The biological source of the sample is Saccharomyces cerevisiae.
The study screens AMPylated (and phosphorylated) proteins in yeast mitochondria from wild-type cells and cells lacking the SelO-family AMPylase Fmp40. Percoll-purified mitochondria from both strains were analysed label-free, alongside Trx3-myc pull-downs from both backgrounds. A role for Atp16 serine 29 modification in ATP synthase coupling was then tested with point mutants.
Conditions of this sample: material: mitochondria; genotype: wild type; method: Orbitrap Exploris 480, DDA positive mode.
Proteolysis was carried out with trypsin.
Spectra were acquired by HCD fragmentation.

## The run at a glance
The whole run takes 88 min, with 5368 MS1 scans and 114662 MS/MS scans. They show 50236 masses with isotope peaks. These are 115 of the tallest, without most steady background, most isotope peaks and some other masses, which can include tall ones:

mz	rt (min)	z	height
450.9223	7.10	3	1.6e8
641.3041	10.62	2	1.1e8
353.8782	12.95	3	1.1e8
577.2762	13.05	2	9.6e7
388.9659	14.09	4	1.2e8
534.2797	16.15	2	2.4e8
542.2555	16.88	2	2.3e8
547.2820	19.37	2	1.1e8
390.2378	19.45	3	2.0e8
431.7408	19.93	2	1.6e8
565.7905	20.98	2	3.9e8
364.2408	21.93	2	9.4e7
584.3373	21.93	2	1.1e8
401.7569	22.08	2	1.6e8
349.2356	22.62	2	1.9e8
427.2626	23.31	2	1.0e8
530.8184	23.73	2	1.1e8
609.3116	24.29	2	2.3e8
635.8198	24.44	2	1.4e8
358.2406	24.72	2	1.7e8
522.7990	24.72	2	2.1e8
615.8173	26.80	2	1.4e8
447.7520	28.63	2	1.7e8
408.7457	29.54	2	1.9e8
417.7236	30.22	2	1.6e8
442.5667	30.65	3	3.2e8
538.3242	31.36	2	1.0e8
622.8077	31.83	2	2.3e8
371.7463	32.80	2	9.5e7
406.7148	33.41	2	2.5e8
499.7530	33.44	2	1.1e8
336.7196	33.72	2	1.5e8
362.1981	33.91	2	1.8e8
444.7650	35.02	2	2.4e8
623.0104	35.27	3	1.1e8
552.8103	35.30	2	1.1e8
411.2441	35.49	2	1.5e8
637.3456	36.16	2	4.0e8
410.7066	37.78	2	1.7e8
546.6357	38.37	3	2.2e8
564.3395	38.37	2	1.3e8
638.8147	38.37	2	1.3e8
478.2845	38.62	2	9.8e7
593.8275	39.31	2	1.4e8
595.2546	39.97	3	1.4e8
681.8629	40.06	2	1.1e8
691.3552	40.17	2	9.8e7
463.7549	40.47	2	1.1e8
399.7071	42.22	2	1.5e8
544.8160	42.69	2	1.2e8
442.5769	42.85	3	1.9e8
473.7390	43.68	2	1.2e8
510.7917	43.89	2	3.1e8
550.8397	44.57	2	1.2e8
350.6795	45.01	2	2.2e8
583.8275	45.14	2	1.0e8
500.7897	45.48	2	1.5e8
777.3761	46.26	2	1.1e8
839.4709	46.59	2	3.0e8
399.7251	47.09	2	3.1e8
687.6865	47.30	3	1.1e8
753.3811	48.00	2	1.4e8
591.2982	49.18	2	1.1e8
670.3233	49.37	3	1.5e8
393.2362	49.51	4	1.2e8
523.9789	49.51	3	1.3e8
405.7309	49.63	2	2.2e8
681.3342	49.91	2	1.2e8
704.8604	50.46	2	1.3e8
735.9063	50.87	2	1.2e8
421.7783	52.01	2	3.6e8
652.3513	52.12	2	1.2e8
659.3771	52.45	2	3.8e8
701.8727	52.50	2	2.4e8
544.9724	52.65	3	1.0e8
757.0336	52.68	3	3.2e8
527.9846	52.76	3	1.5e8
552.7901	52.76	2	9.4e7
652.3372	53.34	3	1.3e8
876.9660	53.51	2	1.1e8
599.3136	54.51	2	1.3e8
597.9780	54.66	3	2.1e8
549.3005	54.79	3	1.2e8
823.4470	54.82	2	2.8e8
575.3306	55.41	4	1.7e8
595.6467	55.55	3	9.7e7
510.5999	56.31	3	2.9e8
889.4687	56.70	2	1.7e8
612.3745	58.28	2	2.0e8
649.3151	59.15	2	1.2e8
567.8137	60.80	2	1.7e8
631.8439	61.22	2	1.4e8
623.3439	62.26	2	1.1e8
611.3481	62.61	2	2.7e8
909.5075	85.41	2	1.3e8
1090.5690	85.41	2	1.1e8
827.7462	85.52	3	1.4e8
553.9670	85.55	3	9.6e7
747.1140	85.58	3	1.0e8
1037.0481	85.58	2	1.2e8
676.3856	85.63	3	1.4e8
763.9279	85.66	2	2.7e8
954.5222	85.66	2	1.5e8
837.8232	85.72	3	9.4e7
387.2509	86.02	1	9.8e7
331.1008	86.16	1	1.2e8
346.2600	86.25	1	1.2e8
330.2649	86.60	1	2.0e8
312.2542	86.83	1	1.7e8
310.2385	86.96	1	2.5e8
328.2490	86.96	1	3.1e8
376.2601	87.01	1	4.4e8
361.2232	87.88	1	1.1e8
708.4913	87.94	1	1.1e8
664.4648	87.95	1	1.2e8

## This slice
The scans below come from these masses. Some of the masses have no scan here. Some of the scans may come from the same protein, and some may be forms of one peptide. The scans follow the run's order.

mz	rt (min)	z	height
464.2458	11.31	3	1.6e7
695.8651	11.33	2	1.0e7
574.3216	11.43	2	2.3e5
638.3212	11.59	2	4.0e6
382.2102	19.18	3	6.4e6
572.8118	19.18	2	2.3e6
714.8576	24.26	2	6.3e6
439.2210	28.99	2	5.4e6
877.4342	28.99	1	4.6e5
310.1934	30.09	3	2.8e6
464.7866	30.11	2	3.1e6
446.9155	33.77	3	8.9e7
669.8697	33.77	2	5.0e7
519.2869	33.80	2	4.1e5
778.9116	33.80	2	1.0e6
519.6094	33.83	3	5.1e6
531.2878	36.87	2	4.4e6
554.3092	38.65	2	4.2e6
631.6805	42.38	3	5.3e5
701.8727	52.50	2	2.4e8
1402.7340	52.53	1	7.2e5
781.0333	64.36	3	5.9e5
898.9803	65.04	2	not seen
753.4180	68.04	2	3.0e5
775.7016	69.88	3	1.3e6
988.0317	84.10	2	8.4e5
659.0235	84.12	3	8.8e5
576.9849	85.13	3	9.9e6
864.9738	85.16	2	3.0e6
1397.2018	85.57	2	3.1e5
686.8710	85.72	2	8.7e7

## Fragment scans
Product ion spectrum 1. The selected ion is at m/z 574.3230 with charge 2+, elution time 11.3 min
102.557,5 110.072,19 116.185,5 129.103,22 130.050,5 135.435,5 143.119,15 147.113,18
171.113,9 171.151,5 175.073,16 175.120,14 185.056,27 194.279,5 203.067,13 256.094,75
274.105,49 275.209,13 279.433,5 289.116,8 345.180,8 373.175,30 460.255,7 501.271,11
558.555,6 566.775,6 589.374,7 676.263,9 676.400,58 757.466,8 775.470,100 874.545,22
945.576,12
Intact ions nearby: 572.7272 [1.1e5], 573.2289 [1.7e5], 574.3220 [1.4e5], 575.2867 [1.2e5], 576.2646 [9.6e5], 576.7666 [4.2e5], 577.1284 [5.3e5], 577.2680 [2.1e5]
Explained peaks: y7 at 775.470 | b3-H2O at 256.094 | y6 at 676.400 | b3 at 274.105 | b4 at 373.175 | b2-H2O at 185.056 | y8 at 874.545 | y1-H2O at 129.103 | y1 at 147.113 | a2 at 175.073 | internal AV-CO at 143.119 | b2 at 203.067 | y2 at 275.209 | y9 at 945.576 | b10++ at 501.271 | internal AV at 171.113 | a4 at 345.180 | y7-H2O at 757.466 | internal SSN at 289.116 | y5 at 589.374
Proposed peptides:
#1 DSAVVSSNIKK, 99%
Protein: Cytochrome b-c1 complex subunit 2, mitochondrial (QCR2, P07257)

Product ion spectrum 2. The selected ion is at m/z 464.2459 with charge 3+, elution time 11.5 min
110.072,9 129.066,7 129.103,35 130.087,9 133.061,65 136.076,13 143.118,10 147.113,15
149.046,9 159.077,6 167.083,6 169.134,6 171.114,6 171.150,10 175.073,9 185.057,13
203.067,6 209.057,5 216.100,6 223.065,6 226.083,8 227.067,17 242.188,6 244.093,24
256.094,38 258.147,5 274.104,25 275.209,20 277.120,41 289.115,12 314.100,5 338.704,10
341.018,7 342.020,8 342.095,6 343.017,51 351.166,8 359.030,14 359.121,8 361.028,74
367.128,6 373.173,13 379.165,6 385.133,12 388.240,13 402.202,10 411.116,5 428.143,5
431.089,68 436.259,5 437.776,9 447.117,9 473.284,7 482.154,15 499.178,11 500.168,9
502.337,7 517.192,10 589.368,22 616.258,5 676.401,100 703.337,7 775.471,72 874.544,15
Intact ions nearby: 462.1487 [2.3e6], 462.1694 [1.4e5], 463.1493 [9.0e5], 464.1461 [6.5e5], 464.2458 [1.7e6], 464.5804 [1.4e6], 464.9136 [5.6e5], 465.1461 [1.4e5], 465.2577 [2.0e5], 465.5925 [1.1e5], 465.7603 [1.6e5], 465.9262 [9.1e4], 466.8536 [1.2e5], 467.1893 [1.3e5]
Relative to scan 1, the neutral mass is about 243.08 Da heavier. Shared peaks include scan 1's y1, y2, y5, y6, y7 and y8. Shifted by that mass: scan 1's b3 to 517.192 (b5 here), b4 to 616.258 (b6 here).
Explained peaks: y6 at 676.401 | y7 at 775.471 | internal DSA-H2O at 256.094 | y1-H2O at 129.103 | internal DSA at 274.104 | b2 at 244.093 | y5 at 589.368 | y2 at 275.209 | b2-NH3 at 227.067 | y1 at 147.113 | y8 at 874.544 | internal DSAV at 373.173 | y7++ at 388.240 | internal SSN at 289.115 | b5-H2O at 499.178 | y6++ at 338.704 | internal SSNI at 402.202 | b5 at 517.192 | b5-NH3 at 500.168 | y8++ at 437.776 | y1-NH3 at 130.087 | b3 at 359.121 | b2-H2O at 226.083 | y4 at 502.337 | b3-NH3 at 342.095 | a2 at 216.100 | b6 at 616.258 | internal SAV at 258.147 | b4-H2O at 428.143
Proposed peptides:
#1 DQDSAVVSSNIKK, 99%
Protein: Cytochrome b-c1 complex subunit 2, mitochondrial (QCR2, P07257)

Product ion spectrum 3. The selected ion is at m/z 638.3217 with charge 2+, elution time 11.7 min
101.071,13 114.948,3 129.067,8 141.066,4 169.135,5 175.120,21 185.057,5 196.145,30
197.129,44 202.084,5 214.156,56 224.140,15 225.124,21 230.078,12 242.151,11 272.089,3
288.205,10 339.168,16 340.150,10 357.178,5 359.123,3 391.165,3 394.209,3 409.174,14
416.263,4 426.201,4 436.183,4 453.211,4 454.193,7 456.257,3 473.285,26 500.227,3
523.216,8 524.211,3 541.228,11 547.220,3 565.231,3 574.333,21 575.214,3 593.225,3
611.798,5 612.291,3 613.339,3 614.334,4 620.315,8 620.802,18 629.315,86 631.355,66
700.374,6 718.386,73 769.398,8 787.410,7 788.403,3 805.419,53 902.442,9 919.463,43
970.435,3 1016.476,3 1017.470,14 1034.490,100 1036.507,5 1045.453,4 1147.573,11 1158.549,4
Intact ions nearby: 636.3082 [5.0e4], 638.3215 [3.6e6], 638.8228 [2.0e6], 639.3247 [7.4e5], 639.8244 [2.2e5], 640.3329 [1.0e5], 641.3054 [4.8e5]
Explained peaks: y10 at 1034.490 | parent-H2O++ at 629.315 | y7 at 718.386 | y6 at 631.355 | a2 at 214.156 | y8 at 805.419 | y9 at 919.463 | y4 at 473.285 | y1 at 175.120 | y5 at 574.333 | b2-NH3 at 225.124 | b3-H2O at 339.168 | b2-H2O at 224.140 | y10-NH3 at 1017.470 | a1 at 101.071 | internal DN at 230.078 | b5-NH3 at 541.228 | b2 at 242.151 | y11 at 1147.573 | b3-NH3 at 340.150 | y2 at 288.205 | y9-NH3 at 902.442 | b4-NH3 at 454.193 | y8-H2O at 787.410 | y7-H2O at 700.374 | internal NS at 202.084 | b3 at 357.178 | y3 at 416.263 | b4-H2O at 453.211 | y10-H2O at 1016.476 | y6-H2O at 613.339 | b10-H2O at 970.435 | y8-H2O++ at 394.209 | y4-NH3 at 456.257
Proposed peptides:
#1 QLDNSSGTGQLR, 99%
Protein: Probable electron transfer flavoprotein-ubiquinone oxidoreductase, mitochondrial (CIR2, Q08822)

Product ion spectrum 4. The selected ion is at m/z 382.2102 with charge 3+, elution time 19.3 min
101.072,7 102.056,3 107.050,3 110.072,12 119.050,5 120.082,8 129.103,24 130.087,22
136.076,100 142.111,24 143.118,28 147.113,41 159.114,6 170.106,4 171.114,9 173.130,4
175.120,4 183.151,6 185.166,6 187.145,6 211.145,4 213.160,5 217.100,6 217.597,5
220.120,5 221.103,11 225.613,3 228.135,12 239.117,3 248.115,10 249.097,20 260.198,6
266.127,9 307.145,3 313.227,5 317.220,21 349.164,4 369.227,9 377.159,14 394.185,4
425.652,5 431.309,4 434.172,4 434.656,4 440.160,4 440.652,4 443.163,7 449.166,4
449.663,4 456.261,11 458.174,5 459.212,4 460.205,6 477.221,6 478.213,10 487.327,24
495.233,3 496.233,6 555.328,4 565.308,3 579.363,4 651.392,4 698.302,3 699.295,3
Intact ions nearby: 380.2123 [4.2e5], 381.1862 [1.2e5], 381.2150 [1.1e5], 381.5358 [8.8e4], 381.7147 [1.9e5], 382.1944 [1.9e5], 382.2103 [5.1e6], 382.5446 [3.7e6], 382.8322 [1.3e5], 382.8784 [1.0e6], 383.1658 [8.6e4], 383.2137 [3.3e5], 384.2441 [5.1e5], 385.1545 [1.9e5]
Explained peaks: imm(Y) at 136.076 | y1 at 147.113 | internal GL-CO at 143.118 | y5 at 487.327 | y1-H2O at 129.103 | y1-NH3 at 130.087 | y3 at 317.220 | b2-NH3 at 249.097 | b3-NH3 at 377.159 | internal GLG at 228.135 | imm(H) at 110.072 | b2 at 266.127 | internal GL at 171.114 | a1 at 101.072 | b4-H2O at 477.221 | y3++ at 159.114 | y2 at 260.198 | b3 at 394.185 | b4 at 495.233 | b4-H2O++ at 239.117
Proposed peptides:
#1 QHQTYGLGIK, 99%
Protein: Probable electron transfer flavoprotein-ubiquinone oxidoreductase, mitochondrial (CIR2, Q08822)

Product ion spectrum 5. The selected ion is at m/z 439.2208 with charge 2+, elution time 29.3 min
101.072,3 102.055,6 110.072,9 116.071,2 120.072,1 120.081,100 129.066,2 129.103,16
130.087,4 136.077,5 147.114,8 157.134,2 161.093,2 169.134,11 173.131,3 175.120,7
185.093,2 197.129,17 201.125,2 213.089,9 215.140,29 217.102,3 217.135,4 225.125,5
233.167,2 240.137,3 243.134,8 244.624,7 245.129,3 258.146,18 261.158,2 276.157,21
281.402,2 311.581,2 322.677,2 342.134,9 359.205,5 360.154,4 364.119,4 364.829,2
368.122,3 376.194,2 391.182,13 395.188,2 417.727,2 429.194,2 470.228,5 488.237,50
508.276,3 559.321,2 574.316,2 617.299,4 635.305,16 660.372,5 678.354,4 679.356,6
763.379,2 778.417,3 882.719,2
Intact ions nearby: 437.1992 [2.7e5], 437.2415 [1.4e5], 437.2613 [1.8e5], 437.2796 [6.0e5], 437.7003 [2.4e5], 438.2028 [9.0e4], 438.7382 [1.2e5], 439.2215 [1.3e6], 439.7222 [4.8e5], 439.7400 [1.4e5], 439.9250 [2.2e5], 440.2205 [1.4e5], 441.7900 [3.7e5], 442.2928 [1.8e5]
Explained peaks: imm(F) at 120.081 | y4 at 488.237 | a2 at 215.140 | y2 at 276.157 | y2-H2O at 258.146 | y1-H2O at 129.103 | y5 at 635.305 | y3 at 391.182 | internal PD at 213.089 | internal PDE at 342.134 | y1 at 147.114 | b2 at 243.134 | y4++ at 244.624 | a1 at 102.055 | y4-H2O at 470.228 | b2-H2O at 225.125 | y1-NH3 at 130.087 | y5-H2O at 617.299 | internal FP-CO at 217.135 | internal FP at 245.129 | internal PD-CO at 185.093
Proposed peptides:
#1 ELFPDEK, 99%
Protein: Probable electron transfer flavoprotein-ubiquinone oxidoreductase, mitochondrial (CIR2, Q08822)

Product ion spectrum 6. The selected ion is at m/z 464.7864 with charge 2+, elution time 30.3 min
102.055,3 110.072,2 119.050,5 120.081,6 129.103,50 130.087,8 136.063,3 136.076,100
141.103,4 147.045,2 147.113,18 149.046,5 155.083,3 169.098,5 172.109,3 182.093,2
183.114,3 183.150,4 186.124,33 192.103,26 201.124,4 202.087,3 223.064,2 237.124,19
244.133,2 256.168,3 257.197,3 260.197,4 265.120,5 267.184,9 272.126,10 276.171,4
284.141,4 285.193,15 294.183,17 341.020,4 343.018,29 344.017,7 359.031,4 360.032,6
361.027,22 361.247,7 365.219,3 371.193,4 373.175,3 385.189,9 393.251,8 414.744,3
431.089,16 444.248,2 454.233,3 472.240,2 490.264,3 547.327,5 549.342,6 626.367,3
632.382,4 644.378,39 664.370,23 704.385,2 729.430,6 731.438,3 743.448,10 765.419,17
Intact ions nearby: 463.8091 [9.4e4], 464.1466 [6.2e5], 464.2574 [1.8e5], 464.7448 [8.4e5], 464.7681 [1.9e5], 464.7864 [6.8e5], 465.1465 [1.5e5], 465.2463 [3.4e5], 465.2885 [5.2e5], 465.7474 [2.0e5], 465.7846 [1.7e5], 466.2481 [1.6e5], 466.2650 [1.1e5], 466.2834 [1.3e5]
Explained peaks: y1-H2O at 129.103 | y5 at 644.378 | b2 at 186.124 | y1 at 147.113 | b3 at 285.193 | y6 at 743.448 | internal PWT at 385.189 | b3-H2O at 267.184 | y1-NH3 at 130.087 | y3 at 361.247 | y4 at 547.327 | b2-NH3 at 169.098 | y2 at 260.197 | b4-NH3++ at 183.114 | b4-NH3 at 365.219 | a3 at 257.197 | y5-H2O at 626.367
Proposed peptides:
#1 GKVPWTLK, 99%
Protein: Probable electron transfer flavoprotein-ubiquinone oxidoreductase, mitochondrial (CIR2, Q08822)

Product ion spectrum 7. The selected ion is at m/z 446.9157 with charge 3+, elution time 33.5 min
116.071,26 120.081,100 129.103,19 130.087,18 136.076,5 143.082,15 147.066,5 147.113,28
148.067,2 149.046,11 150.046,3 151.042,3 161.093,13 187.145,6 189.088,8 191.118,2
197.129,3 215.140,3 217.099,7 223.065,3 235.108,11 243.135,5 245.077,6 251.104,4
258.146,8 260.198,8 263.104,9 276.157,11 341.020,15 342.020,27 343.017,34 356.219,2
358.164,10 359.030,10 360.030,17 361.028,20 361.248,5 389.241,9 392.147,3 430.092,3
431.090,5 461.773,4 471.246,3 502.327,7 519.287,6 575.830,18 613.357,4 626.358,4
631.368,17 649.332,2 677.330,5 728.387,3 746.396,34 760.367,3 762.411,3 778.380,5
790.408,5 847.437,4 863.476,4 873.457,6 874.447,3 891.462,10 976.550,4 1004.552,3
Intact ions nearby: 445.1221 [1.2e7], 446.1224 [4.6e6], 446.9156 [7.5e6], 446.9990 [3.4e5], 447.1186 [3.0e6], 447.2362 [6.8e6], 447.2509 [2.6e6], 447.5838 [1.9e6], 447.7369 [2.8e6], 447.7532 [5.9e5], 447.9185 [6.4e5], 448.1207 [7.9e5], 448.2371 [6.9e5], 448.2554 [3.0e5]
Explained peaks: y1 at 147.113 | y1-H2O at 129.103 | y9++ at 575.830 | y1-NH3 at 130.087 | a2 at 161.093 | b2 at 189.088 | y2 at 260.198 | y8++ at 519.287 | y3 at 361.248 | imm(Y) at 136.076 | y10++ at 626.358 | y7++ at 461.773
Proposed peptides:
#1 STLDREYITLK, 99%
Protein: Cytochrome b-c1 complex subunit 2, mitochondrial (QCR2, P07257)

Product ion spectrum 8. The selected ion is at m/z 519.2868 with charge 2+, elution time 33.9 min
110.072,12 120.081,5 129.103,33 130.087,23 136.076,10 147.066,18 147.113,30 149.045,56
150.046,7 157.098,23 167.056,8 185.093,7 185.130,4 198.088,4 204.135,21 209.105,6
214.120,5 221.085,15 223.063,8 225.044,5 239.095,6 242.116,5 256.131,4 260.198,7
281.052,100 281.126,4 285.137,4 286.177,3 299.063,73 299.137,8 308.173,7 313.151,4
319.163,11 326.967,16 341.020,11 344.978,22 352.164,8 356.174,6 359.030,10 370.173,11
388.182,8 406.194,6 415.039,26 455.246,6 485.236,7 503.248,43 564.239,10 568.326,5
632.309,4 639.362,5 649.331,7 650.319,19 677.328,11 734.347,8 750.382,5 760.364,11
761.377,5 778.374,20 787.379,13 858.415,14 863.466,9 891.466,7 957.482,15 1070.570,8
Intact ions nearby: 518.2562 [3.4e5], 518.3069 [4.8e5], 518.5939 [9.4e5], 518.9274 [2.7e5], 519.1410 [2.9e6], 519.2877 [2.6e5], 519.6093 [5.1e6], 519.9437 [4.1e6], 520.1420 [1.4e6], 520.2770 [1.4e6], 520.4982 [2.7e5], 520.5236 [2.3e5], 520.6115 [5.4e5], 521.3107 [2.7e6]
Explained peaks: y1-H2O at 129.103 | y1 at 147.113 | y1-NH3 at 130.087 | b6 at 778.374 | b6-H2O at 760.364 | b5 at 677.328 | b4 at 564.239 | imm(Y) at 136.076 | a7 at 863.466 | y2 at 260.198 | b7 at 891.466 | a5 at 649.331 | a6 at 750.382
Proposed peptides:
#1 DREYITLK, 65%
#2 other, 35%
Protein: Cytochrome b-c1 complex subunit 2, mitochondrial (QCR2, P07257), if the peptide is right

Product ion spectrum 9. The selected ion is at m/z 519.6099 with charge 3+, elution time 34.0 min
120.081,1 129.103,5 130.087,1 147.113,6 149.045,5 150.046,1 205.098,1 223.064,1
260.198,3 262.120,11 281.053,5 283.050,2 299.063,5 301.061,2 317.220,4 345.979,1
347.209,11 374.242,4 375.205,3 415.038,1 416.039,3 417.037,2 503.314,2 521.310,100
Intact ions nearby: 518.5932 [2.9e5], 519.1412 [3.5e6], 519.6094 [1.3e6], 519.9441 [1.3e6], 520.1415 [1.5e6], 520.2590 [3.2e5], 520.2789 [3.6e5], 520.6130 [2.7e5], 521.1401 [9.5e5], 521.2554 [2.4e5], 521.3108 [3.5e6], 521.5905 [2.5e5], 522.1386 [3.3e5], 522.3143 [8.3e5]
Explained peaks: no ion series assigned
Proposed peptides: unassigned

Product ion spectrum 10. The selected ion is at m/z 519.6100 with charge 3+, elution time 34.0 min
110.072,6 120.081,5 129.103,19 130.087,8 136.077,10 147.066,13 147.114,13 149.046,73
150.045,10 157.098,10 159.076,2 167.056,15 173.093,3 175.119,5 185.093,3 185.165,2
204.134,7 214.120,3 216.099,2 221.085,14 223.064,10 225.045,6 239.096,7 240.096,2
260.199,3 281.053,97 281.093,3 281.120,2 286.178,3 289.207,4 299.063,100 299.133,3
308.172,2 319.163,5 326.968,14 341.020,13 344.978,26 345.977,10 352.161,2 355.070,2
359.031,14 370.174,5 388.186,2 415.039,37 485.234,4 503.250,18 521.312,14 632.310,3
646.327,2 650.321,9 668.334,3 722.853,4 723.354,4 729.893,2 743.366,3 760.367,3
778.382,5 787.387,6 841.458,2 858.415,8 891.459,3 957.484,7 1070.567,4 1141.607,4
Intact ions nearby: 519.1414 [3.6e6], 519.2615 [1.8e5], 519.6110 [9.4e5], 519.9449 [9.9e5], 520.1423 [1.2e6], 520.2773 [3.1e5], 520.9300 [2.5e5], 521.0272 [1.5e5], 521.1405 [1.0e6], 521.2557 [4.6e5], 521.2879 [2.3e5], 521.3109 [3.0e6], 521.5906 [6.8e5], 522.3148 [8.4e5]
Explained peaks: a2 at 129.103 | y5 at 503.250 | y1 at 147.114 | b2 at 157.098 | y6 at 650.321 | y1-NH3 at 130.087 | y8 at 858.415 | y9 at 957.484 | y2 at 204.134 | imm(H) at 110.072 | imm(F) at 120.081 | y3 at 319.163 | y10 at 1070.567 | y5-H2O at 485.234 | y11 at 1141.607 | b3 at 214.120 | y6-H2O at 632.310 | internal TAI at 286.178 | internal VAH at 308.172 | y4-H2O at 388.186 | internal GGT at 216.099
Proposed peptides:
#1 VGGTTAIVAHFPSN[+0.9840]GK, 99%
Protein: Protein phosphatase 2C homolog 7, mitochondrial (PTC7, P38797)

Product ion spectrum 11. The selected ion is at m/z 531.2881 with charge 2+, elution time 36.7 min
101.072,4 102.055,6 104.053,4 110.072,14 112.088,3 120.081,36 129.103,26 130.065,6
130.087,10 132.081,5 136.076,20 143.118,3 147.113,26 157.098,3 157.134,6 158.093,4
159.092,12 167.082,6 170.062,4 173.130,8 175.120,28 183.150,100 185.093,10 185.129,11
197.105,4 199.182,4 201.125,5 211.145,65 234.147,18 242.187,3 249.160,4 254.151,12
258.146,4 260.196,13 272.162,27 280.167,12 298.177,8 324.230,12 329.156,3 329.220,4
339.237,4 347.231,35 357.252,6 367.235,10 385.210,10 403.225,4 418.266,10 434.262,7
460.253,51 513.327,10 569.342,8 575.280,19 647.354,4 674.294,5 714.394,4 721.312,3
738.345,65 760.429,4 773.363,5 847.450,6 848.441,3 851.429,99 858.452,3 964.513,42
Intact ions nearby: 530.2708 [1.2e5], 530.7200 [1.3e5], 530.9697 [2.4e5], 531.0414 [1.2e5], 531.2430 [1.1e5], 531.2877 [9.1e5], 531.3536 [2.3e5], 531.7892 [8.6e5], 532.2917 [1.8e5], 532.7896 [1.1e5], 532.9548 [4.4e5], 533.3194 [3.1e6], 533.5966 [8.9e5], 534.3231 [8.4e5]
Explained peaks: a2 at 183.150 | y7 at 851.429 | b2 at 211.145 | y6 at 738.345 | y4 at 460.253 | y8 at 964.513 | y1 at 175.120 | internal GV-CO at 129.103 | imm(Y) at 136.076 | y5 at 575.280 | b3 at 324.230 | imm(E) at 102.055 | y1-NH3 at 158.093 | internal GV at 157.098 | y6-NH3 at 721.312 | imm(R-NH3) at 112.088
Proposed peptides:
#1 PLLYDGVER, 99%
Protein: Cytochrome b-c1 complex subunit 2, mitochondrial (QCR2, P07257)

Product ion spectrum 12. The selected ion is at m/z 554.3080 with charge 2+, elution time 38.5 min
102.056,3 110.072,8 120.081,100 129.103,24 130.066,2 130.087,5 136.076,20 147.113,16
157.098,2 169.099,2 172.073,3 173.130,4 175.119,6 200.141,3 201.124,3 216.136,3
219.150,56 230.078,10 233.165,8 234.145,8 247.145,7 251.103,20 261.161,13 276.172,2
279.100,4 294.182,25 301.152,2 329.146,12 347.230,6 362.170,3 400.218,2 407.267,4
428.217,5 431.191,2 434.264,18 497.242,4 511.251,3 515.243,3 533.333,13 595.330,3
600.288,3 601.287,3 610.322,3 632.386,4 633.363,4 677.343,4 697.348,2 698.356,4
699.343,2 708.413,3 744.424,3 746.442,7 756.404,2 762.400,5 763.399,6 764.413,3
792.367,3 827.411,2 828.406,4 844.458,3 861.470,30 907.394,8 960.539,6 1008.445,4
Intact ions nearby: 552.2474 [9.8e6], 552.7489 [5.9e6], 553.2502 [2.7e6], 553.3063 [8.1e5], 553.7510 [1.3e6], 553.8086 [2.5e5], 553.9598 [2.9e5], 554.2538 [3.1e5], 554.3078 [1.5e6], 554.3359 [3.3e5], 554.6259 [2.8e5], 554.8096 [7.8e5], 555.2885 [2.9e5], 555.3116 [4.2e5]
Explained peaks: imm(F) at 120.081 | a2 at 219.150 | y8 at 861.470 | y1-H2O at 129.103 | y4 at 434.264 | y1 at 147.113 | y5 at 533.333 | internal VDN at 329.146 | internal DN at 230.078 | y2 at 234.145 | y7 at 746.442 | b2 at 247.145 | y3 at 347.230 | y9 at 960.539 | y1-NH3 at 130.087 | internal VDNV at 428.217 | internal SL-CO at 173.130 | internal SL at 201.124 | y2-H2O at 216.136 | b3 at 362.170 | internal NVVS at 400.218
Proposed peptides:
#1 FVDNVVSLSK, 99%
Protein: Protein phosphatase 2C homolog 7, mitochondrial (PTC7, P38797)

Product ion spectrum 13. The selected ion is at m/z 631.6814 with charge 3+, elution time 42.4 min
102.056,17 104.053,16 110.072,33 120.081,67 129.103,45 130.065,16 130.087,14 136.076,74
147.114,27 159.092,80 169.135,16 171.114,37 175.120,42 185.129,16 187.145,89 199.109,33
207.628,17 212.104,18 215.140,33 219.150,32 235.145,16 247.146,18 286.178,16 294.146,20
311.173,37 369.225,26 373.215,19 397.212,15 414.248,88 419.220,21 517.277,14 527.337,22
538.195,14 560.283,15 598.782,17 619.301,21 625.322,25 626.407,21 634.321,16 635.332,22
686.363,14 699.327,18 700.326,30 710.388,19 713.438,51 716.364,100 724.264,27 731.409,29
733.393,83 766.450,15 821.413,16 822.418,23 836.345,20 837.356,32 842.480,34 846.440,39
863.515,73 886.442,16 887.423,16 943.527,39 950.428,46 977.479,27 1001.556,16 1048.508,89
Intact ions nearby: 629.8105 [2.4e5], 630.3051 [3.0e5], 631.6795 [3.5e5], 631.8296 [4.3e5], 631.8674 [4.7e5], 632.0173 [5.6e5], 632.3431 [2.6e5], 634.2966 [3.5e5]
Explained peaks: y4 at 414.248 | imm(F) at 120.081 | y7 at 713.438 | y1 at 175.120 | y9 at 943.527 | a2 at 171.114 | y8 at 842.480 | b2 at 199.109 | imm(H) at 110.072 | b11-H2O++ at 625.322 | y5 at 527.337 | b7++ at 419.220 | y6 at 626.407 | y13++ at 710.388 | imm(E) at 102.056 | y4++ at 207.628 | b11++ at 634.321 | b9-H2O++ at 517.277
Proposed peptides:
#1 [+26.0157]-TAFKPHELTESVLPAAR, 65%
#2 other, 35%
Protein: Cytochrome b-c1 complex subunit 2, mitochondrial (QCR2, P07257), if the peptide is right

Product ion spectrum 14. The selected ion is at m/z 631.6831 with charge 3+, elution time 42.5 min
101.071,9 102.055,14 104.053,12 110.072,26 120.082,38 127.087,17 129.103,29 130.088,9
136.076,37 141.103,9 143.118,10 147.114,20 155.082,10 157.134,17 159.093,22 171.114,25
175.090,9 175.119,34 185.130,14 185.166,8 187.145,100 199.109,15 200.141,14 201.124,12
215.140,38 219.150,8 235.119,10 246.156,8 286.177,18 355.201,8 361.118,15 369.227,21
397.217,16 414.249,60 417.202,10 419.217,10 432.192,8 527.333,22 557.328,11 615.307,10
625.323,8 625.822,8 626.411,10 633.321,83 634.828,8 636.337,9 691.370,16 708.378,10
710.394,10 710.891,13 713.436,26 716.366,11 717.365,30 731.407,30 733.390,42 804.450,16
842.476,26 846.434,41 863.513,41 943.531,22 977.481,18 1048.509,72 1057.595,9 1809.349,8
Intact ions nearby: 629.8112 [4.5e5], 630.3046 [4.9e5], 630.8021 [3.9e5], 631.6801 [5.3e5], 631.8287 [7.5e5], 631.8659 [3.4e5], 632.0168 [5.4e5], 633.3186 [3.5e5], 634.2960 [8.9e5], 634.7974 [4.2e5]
Explained peaks: y4 at 414.249 | imm(F) at 120.082 | y1 at 175.119 | b13-H2O++ at 731.407 | y7 at 713.436 | y8 at 842.476 | imm(H) at 110.072 | a2 at 171.114 | y9 at 943.531 | y5 at 527.333 | b6-NH3 at 691.370 | y4-NH3 at 397.217 | b2 at 199.109 | imm(E) at 102.055 | y13++ 13C at 710.891 | y6 at 626.411 | b6 at 708.378 | internal TESV at 417.202 | y13++ at 710.394 | b7++ at 419.217 | b11-H2O++ 13C at 625.822 | y2 at 246.156 | b11-H2O++ at 625.323
Proposed peptides:
#1 [+26.0157]-TAFKPHELTESVLPAAR, 55%
#2 other, 45%
Protein: Cytochrome b-c1 complex subunit 2, mitochondrial (QCR2, P07257), if the peptide is right

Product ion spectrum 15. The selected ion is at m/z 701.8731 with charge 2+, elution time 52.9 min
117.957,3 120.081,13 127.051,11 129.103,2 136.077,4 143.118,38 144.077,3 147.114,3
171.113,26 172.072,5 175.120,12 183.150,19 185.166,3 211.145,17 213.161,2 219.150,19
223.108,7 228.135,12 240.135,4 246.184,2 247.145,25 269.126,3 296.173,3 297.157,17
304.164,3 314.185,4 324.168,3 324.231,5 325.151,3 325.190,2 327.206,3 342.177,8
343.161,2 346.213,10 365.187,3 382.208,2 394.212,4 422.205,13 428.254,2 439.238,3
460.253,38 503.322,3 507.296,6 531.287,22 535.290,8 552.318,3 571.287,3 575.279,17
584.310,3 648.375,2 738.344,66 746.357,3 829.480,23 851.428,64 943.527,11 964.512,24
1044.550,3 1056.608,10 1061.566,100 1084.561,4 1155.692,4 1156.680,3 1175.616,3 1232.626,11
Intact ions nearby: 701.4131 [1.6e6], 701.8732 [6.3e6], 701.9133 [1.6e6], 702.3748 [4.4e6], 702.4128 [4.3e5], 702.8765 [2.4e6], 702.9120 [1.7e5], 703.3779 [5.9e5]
Against scan 11, the neutral mass is about 341.17 Da heavier. Recurring here: scan 11's y1, y4, y5, y6, y7 and y8. Moved by the same mass: scan 11's b2 to 552.318 (b6 here).
Explained peaks: y9 at 1061.566 | y6 at 738.344 | y7 at 851.428 | y4 at 460.253 | a2 at 143.118 | b2 at 171.113 | y8 at 964.512 | y9++ at 531.287 | internal PL-CO at 183.150 | internal PL at 211.145 | y5 at 575.279 | b5-NH3 at 422.205 | b3 at 228.135 | y1 at 175.120 | y11 at 1232.626 | b4 at 342.177 | b6-NH3 at 535.290 | internal PLL at 324.231 | internal GN at 172.072 | a4 at 314.185 | imm(Y) at 136.077 | internal GN-CO at 144.077 | internal GNP at 269.126 | b4-NH3 at 325.151 | y10 at 1175.616 | b6 at 552.318 | b4-H2O at 324.168 | y2 at 304.164 | internal NPL at 325.190 | b7-NH3 at 648.375 | internal LGNP at 382.208
Proposed peptides:
#1 GLGNPLLYDGVER, 99%
Protein: Cytochrome b-c1 complex subunit 2, mitochondrial (QCR2, P07257)
Probable second peptide in the scan: FVVLNPTQSGLVK, 2+, precursor 701.41. Ions: y1 at 147.114 | y2 at 246.184 | b2 at 247.145 | b3 at 346.213 | y5 at 503.322 | y8 at 829.480 | y9 at 943.527 | y10 at 1056.608

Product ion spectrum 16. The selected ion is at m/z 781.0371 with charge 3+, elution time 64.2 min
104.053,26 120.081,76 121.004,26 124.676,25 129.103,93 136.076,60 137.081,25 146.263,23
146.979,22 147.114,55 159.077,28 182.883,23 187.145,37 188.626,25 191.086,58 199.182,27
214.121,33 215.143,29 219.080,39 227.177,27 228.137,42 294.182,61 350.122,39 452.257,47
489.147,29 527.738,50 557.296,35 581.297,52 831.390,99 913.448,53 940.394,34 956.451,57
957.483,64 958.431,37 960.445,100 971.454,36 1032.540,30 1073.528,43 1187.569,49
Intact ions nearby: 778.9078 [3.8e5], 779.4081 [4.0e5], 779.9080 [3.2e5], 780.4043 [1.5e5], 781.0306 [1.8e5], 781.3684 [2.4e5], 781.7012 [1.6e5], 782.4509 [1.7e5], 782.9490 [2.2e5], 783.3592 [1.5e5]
Explained peaks: y8 at 960.445 | y7 at 831.390 | y1-H2O at 129.103 | imm(F) at 120.081 | y2 at 294.182 | imm(Y) at 136.076 | a2 at 191.086 | y1 at 147.114 | y5 at 581.297 | y10 at 1187.569 | y4 at 452.257 | y9 at 1073.528 | internal IN at 228.137 | b2 at 219.080 | b3 at 350.122 | b8 at 940.394 | internal SA at 159.077 | imm(M) at 104.053
Proposed peptides:
#1 M[+15.9949]AMFDKEATINLESYESAFK, 85%
#2 other, 15%
Protein: Probable electron transfer flavoprotein-ubiquinone oxidoreductase, mitochondrial (CIR2, Q08822)

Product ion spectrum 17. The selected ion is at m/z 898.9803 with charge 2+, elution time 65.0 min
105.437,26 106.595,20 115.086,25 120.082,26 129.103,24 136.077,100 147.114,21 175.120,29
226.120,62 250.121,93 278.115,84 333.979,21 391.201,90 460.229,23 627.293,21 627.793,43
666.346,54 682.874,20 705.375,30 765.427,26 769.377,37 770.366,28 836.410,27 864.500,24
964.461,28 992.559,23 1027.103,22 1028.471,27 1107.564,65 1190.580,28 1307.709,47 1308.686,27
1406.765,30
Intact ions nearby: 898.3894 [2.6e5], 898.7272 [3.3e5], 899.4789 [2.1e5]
Explained peaks: imm(Y) at 136.077 | a2 at 250.121 | b3 at 391.201 | b2 at 278.115 | y10 at 1107.564 | y6 at 666.346 | y12 at 1307.709 | y13 at 1406.765 | y7 at 765.427 | y1-H2O at 129.103 | y8 at 864.500 | y9 at 992.559 | y1 at 147.114
Proposed peptides:
#1 NYIVSLN[+0.9840]QVVGYLGEK, 98%
Protein: Probable electron transfer flavoprotein-ubiquinone oxidoreductase, mitochondrial (CIR2, Q08822)

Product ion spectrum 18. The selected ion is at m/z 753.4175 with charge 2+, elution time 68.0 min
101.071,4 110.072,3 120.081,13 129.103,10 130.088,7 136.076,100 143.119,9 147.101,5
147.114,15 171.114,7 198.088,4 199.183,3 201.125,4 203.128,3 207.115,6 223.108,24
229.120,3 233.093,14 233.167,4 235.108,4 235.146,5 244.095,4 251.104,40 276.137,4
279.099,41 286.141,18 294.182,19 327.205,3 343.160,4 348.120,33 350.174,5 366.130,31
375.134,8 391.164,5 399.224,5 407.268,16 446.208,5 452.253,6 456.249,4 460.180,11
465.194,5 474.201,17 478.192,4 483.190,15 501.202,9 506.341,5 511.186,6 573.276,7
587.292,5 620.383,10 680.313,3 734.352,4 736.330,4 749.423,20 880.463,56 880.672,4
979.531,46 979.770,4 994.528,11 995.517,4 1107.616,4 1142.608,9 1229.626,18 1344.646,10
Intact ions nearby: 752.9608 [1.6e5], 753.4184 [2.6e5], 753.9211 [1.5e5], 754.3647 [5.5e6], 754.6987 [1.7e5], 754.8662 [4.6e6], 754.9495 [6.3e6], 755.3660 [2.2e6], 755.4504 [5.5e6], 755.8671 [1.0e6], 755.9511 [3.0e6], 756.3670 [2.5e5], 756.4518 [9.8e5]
Explained peaks: imm(Y) at 136.076 | b3 at 286.141 | y1 at 147.114 | y9 at 994.528 | y1-H2O at 129.103 | a2 at 143.119 | y1-NH3 at 130.088 | b2 at 171.114 | y4 at 452.253 | b4 at 399.224 | y10 at 1107.616 | internal DLIN at 456.249
Proposed peptides:
#1 GIDLINESLVAAYK, 99%
Protein: Alcohol dehydrogenase 4 (ADH4, P10127)
Probable second peptide in the scan: YDSYVMENVLFK, 2+, precursor 754.36. Ions: b2 at 279.099 | y2 at 294.182 | b3 at 366.130 | y3 at 407.268 | y4 at 506.341 | y5 at 620.383 | y6 at 749.423 | y7 at 880.463 | y8 at 979.531 | y10 at 1229.626

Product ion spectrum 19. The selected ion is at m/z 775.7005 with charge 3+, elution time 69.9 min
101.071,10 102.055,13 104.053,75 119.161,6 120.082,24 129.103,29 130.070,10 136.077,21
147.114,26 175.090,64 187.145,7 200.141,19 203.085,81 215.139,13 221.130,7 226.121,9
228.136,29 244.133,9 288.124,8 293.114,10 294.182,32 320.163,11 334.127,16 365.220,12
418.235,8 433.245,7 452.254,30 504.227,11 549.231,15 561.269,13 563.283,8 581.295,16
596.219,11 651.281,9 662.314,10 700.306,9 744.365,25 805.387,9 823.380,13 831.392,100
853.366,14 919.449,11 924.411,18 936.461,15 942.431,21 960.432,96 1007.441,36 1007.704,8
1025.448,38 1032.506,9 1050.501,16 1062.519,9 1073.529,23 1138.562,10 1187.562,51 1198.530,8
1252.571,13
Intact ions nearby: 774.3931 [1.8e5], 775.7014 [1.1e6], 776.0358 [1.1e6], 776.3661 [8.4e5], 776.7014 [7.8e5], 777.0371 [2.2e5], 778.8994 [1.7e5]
Relative to scan 16, this peptide measures about 16.01 Da lighter. Recurring here: that scan's y1, y2, y4, y5, y7, y8, y9 and y10.
Explained peaks: y7 at 831.392 | y8 at 960.432 | b2 at 203.085 | imm(M) at 104.053 | a2 at 175.090 | y10 at 1187.562 | b9 at 1025.448 | b9-H2O at 1007.441 | y2 at 294.182 | y4 at 452.254 | internal IN at 228.136 | y1-H2O at 129.103 | y1 at 147.114 | y6 at 744.365 | imm(F) at 120.082 | y9 at 1073.529 | y8-H2O at 942.431 | imm(Y) at 136.077 | internal IN-CO at 200.141 | b8 at 924.411 | y5 at 581.295 | b3 at 334.127 | b7 at 853.366 | imm(E) at 102.055 | internal TI at 215.139 | b11 at 1252.571 | y3 at 365.220 | b5 at 596.219 | b9-H2O++ at 504.227 | internal YE at 293.114 | y5-H2O at 563.283 | internal TI-CO at 187.145
Proposed peptides:
#1 MAMFDKEATINLESYESAFK, 99%
Protein: Probable electron transfer flavoprotein-ubiquinone oxidoreductase, mitochondrial (CIR2, Q08822)

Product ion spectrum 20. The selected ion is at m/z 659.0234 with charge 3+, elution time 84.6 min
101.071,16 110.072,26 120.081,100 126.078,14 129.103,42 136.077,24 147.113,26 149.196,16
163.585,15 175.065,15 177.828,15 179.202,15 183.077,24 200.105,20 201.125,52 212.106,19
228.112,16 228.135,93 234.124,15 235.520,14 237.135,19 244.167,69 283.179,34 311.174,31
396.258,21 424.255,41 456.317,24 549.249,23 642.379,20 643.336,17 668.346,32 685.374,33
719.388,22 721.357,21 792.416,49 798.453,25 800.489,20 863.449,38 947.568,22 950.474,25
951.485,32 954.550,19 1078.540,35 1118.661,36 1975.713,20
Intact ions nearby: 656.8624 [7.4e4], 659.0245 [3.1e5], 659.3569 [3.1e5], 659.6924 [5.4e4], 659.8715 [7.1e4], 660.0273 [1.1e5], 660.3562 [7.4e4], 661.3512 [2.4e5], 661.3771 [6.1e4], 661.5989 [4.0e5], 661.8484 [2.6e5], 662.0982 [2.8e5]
Explained peaks: imm(F) at 120.081 | b2 at 228.135 | y2 at 244.167 | y7 at 792.416 | y1-H2O at 129.103 | internal PGGVL at 424.255 | y8 at 863.449 | y11 at 1078.540 | b7 at 685.374 | b7-NH3 at 668.346 | internal NVP at 311.174 | y1 at 147.113 | y9 at 950.474 | b8 at 798.453 | b10 at 954.550 | internal PGG at 212.106
Proposed peptides:
#1 LNFPGGVLVGASAGFMNVPK, 99%
Protein: Probable electron transfer flavoprotein-ubiquinone oxidoreductase, mitochondrial (CIR2, Q08822)

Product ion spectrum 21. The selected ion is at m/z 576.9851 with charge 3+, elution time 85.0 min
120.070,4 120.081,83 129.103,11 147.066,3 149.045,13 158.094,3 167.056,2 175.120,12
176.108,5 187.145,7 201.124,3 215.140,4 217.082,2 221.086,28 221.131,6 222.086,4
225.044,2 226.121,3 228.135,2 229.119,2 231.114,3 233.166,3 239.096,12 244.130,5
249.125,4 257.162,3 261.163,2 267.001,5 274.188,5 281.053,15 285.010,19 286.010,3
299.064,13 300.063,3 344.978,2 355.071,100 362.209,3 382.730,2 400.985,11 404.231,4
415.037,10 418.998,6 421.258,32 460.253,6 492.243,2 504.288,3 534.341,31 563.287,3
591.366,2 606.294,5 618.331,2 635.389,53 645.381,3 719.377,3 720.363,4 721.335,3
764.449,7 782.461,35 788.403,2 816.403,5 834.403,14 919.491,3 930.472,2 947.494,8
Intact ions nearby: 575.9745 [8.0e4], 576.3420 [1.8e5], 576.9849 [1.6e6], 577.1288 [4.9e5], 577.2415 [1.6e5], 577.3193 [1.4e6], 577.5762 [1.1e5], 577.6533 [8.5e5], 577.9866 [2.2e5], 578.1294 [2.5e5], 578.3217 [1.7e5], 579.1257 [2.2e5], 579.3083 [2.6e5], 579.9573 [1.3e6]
Explained peaks: imm(F) at 120.081 | y5 at 635.389 | y6 at 782.461 | y3 at 421.258 | y4 at 534.341 | b8 at 834.403 | y1 at 175.120 | b9 at 947.494 | y6-H2O at 764.449 | internal TL-CO at 187.145 | internal FT-CO at 221.131 | b4-NH3++ at 244.130 | y2 at 274.188 | b6 at 720.363 | internal FT at 249.125 | y3-NH3 at 404.231 | internal TL at 215.140 | internal FT-H2O at 231.114 | b4 at 504.288 | b13-H2O++ at 719.377 | internal LFT at 362.209 | y1-NH3 at 158.094 | y2-NH3 at 257.162 | internal LF-CO at 233.166 | a9 at 919.491 | a2 at 201.124 | b2 at 229.119 | internal TD at 217.082 | internal LF at 261.163 | internal GGL at 228.135 | y6-H2O++ at 382.730
Proposed peptides:
#1 LDKFTDGGLFTLFVR, 99%
Protein: Cytochrome b-c1 complex subunit 2, mitochondrial (QCR2, P07257)

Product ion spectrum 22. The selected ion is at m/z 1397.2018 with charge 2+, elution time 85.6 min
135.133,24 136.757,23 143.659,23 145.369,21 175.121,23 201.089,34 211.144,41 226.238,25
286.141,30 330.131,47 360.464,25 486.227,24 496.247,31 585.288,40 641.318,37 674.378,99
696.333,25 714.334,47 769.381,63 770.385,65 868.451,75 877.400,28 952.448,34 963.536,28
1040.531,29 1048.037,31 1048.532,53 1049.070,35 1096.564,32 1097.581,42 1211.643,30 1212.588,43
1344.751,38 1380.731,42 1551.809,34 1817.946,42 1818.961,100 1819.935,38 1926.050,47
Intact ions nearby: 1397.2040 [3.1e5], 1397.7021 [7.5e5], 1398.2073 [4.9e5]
Explained peaks: b3 at 330.131 | b7 at 714.334 | y17 at 1817.946 | b6 at 585.288 | b2 at 201.089 | y8 at 952.448 | y20-NH3++ at 1096.564 | internal EVG at 286.141 | y19++ at 1040.531 | b7-H2O at 696.333 | b5 at 486.227
Proposed peptides:
#1 AEEVGVEVYPGIAVSDLIYDENNAVK, 90%
Protein: Probable electron transfer flavoprotein-ubiquinone oxidoreductase, mitochondrial (CIR2, Q08822)

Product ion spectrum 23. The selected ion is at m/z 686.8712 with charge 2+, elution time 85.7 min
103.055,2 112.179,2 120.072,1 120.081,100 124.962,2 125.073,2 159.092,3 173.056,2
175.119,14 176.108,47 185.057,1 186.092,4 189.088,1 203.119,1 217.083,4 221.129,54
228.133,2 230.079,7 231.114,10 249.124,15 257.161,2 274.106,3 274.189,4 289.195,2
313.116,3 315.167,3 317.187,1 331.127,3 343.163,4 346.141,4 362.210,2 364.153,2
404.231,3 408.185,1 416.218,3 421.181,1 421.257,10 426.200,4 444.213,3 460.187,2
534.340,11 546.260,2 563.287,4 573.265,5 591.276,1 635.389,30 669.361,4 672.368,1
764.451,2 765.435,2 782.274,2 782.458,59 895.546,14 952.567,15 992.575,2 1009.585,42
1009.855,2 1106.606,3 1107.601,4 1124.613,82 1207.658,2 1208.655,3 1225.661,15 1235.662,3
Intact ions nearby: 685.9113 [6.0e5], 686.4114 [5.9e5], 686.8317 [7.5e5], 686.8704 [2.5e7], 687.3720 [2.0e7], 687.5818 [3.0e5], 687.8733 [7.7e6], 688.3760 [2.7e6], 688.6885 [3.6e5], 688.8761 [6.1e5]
Compared with scan 21, this peptide measures about 356.21 Da lighter. Shared peaks include scan 21's y1, y2, y3, y4, y5 and y6. Shifted by that mass: that scan's b6 to 364.153 (b3 here), b9 to 591.276 (b6 here).
Explained peaks: imm(F) at 120.081 | y10 at 1124.613 | y6 at 782.458 | a2 at 221.129 | y9 at 1009.585 | y5 at 635.389 | y8 at 952.567 | y11 at 1225.661 | b2 at 249.124 | y1 at 175.119 | y7 at 895.546 | y4 at 534.340 | b2-H2O at 231.114 | y3 at 421.257 | internal DGG at 230.079 | b6-H2O at 573.265 | b3-H2O at 346.141 | a6 at 563.287 | y2 at 274.189 | internal TD at 217.083 | internal DGGL at 343.163 | internal TDGG at 331.127 | y3-NH3 at 404.231 | internal TDG at 274.106 | y11-H2O 13C at 1208.655 | y10-H2O at 1106.606 | b5-H2O at 460.187 | y11-H2O at 1207.658 | b3 at 364.153 | y2-NH3 at 257.161 | internal GGL at 228.133 | internal DG at 173.056 | y6-H2O at 764.451 | internal LFT at 362.210 | y6-NH3 at 765.435 | b6 at 591.276 | internal TD-CO at 189.088
Proposed peptides:
#1 FTDGGLFTLFVR, 99%
Protein: Cytochrome b-c1 complex subunit 2, mitochondrial (QCR2, P07257)

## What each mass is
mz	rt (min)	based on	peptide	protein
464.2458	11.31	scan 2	DQDSAVVSSNIKK	QCR2
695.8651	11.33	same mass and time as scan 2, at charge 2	DQDSAVVSSNIKK	QCR2
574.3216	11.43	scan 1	DSAVVSSNIKK	QCR2
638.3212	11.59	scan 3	QLDNSSGTGQLR	CIR2
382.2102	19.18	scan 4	QHQTYGLGIK	CIR2
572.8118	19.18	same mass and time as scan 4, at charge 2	QHQTYGLGIK	CIR2
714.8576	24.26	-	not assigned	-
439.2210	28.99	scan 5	ELFPDEK	CIR2
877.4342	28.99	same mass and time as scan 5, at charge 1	ELFPDEK	CIR2
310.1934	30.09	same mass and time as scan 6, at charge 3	GKVPWTLK	CIR2
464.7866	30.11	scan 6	GKVPWTLK	CIR2
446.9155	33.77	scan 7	STLDREYITLK	QCR2
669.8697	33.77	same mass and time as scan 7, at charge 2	STLDREYITLK	QCR2
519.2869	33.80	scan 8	DREYITLK (uncertain)	QCR2, if the peptide is right
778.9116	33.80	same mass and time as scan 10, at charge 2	VGGTTAIVAHFPSN[+0.9840]GK	PTC7
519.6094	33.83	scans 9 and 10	VGGTTAIVAHFPSN[+0.9840]GK	PTC7
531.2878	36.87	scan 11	PLLYDGVER	QCR2
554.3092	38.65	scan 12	FVDNVVSLSK	PTC7
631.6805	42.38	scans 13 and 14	[+26.0157]-TAFKPHELTESVLPAAR (uncertain)	QCR2, if the peptide is right
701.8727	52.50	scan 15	GLGNPLLYDGVER	QCR2
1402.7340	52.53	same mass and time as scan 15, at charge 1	GLGNPLLYDGVER	QCR2
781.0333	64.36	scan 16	M[+15.9949]AMFDKEATINLESYESAFK	CIR2
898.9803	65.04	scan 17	NYIVSLN[+0.9840]QVVGYLGEK	CIR2
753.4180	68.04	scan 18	GIDLINESLVAAYK	ADH4
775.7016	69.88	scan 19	MAMFDKEATINLESYESAFK	CIR2
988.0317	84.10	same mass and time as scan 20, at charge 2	LNFPGGVLVGASAGFMNVPK	CIR2
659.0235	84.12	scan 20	LNFPGGVLVGASAGFMNVPK	CIR2
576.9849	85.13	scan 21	LDKFTDGGLFTLFVR	QCR2
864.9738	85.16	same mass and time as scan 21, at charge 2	LDKFTDGGLFTLFVR	QCR2
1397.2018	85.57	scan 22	AEEVGVEVYPGIAVSDLIYDENNAVK	CIR2
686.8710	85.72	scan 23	FTDGGLFTLFVR	QCR2

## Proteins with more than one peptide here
- Scans 1, 2, 7, 11, 15, 21 and 23: 7 peptides of Cytochrome b-c1 complex subunit 2, mitochondrial (QCR2, P07257). These scans cover residues 80-90, 154-166 and 276-303 of its 368 residues. Scans 8, 13 and 14 may belong here too.
- Scans 3, 4, 5, 6, 16, 17, 19, 20 and 22: 8 peptides of Probable electron transfer flavoprotein-ubiquinone oxidoreductase, mitochondrial (CIR2, Q08822). These scans cover residues 83-94, 121-127, 170-211, 266-275, 374-393, 431-450 and 490-497 of its 631 residues.
- Scans 10 and 12: 2 peptides of Protein phosphatase 2C homolog 7, mitochondrial (PTC7, P38797). These scans cover residues 170-185 and 298-307 of its 343 residues.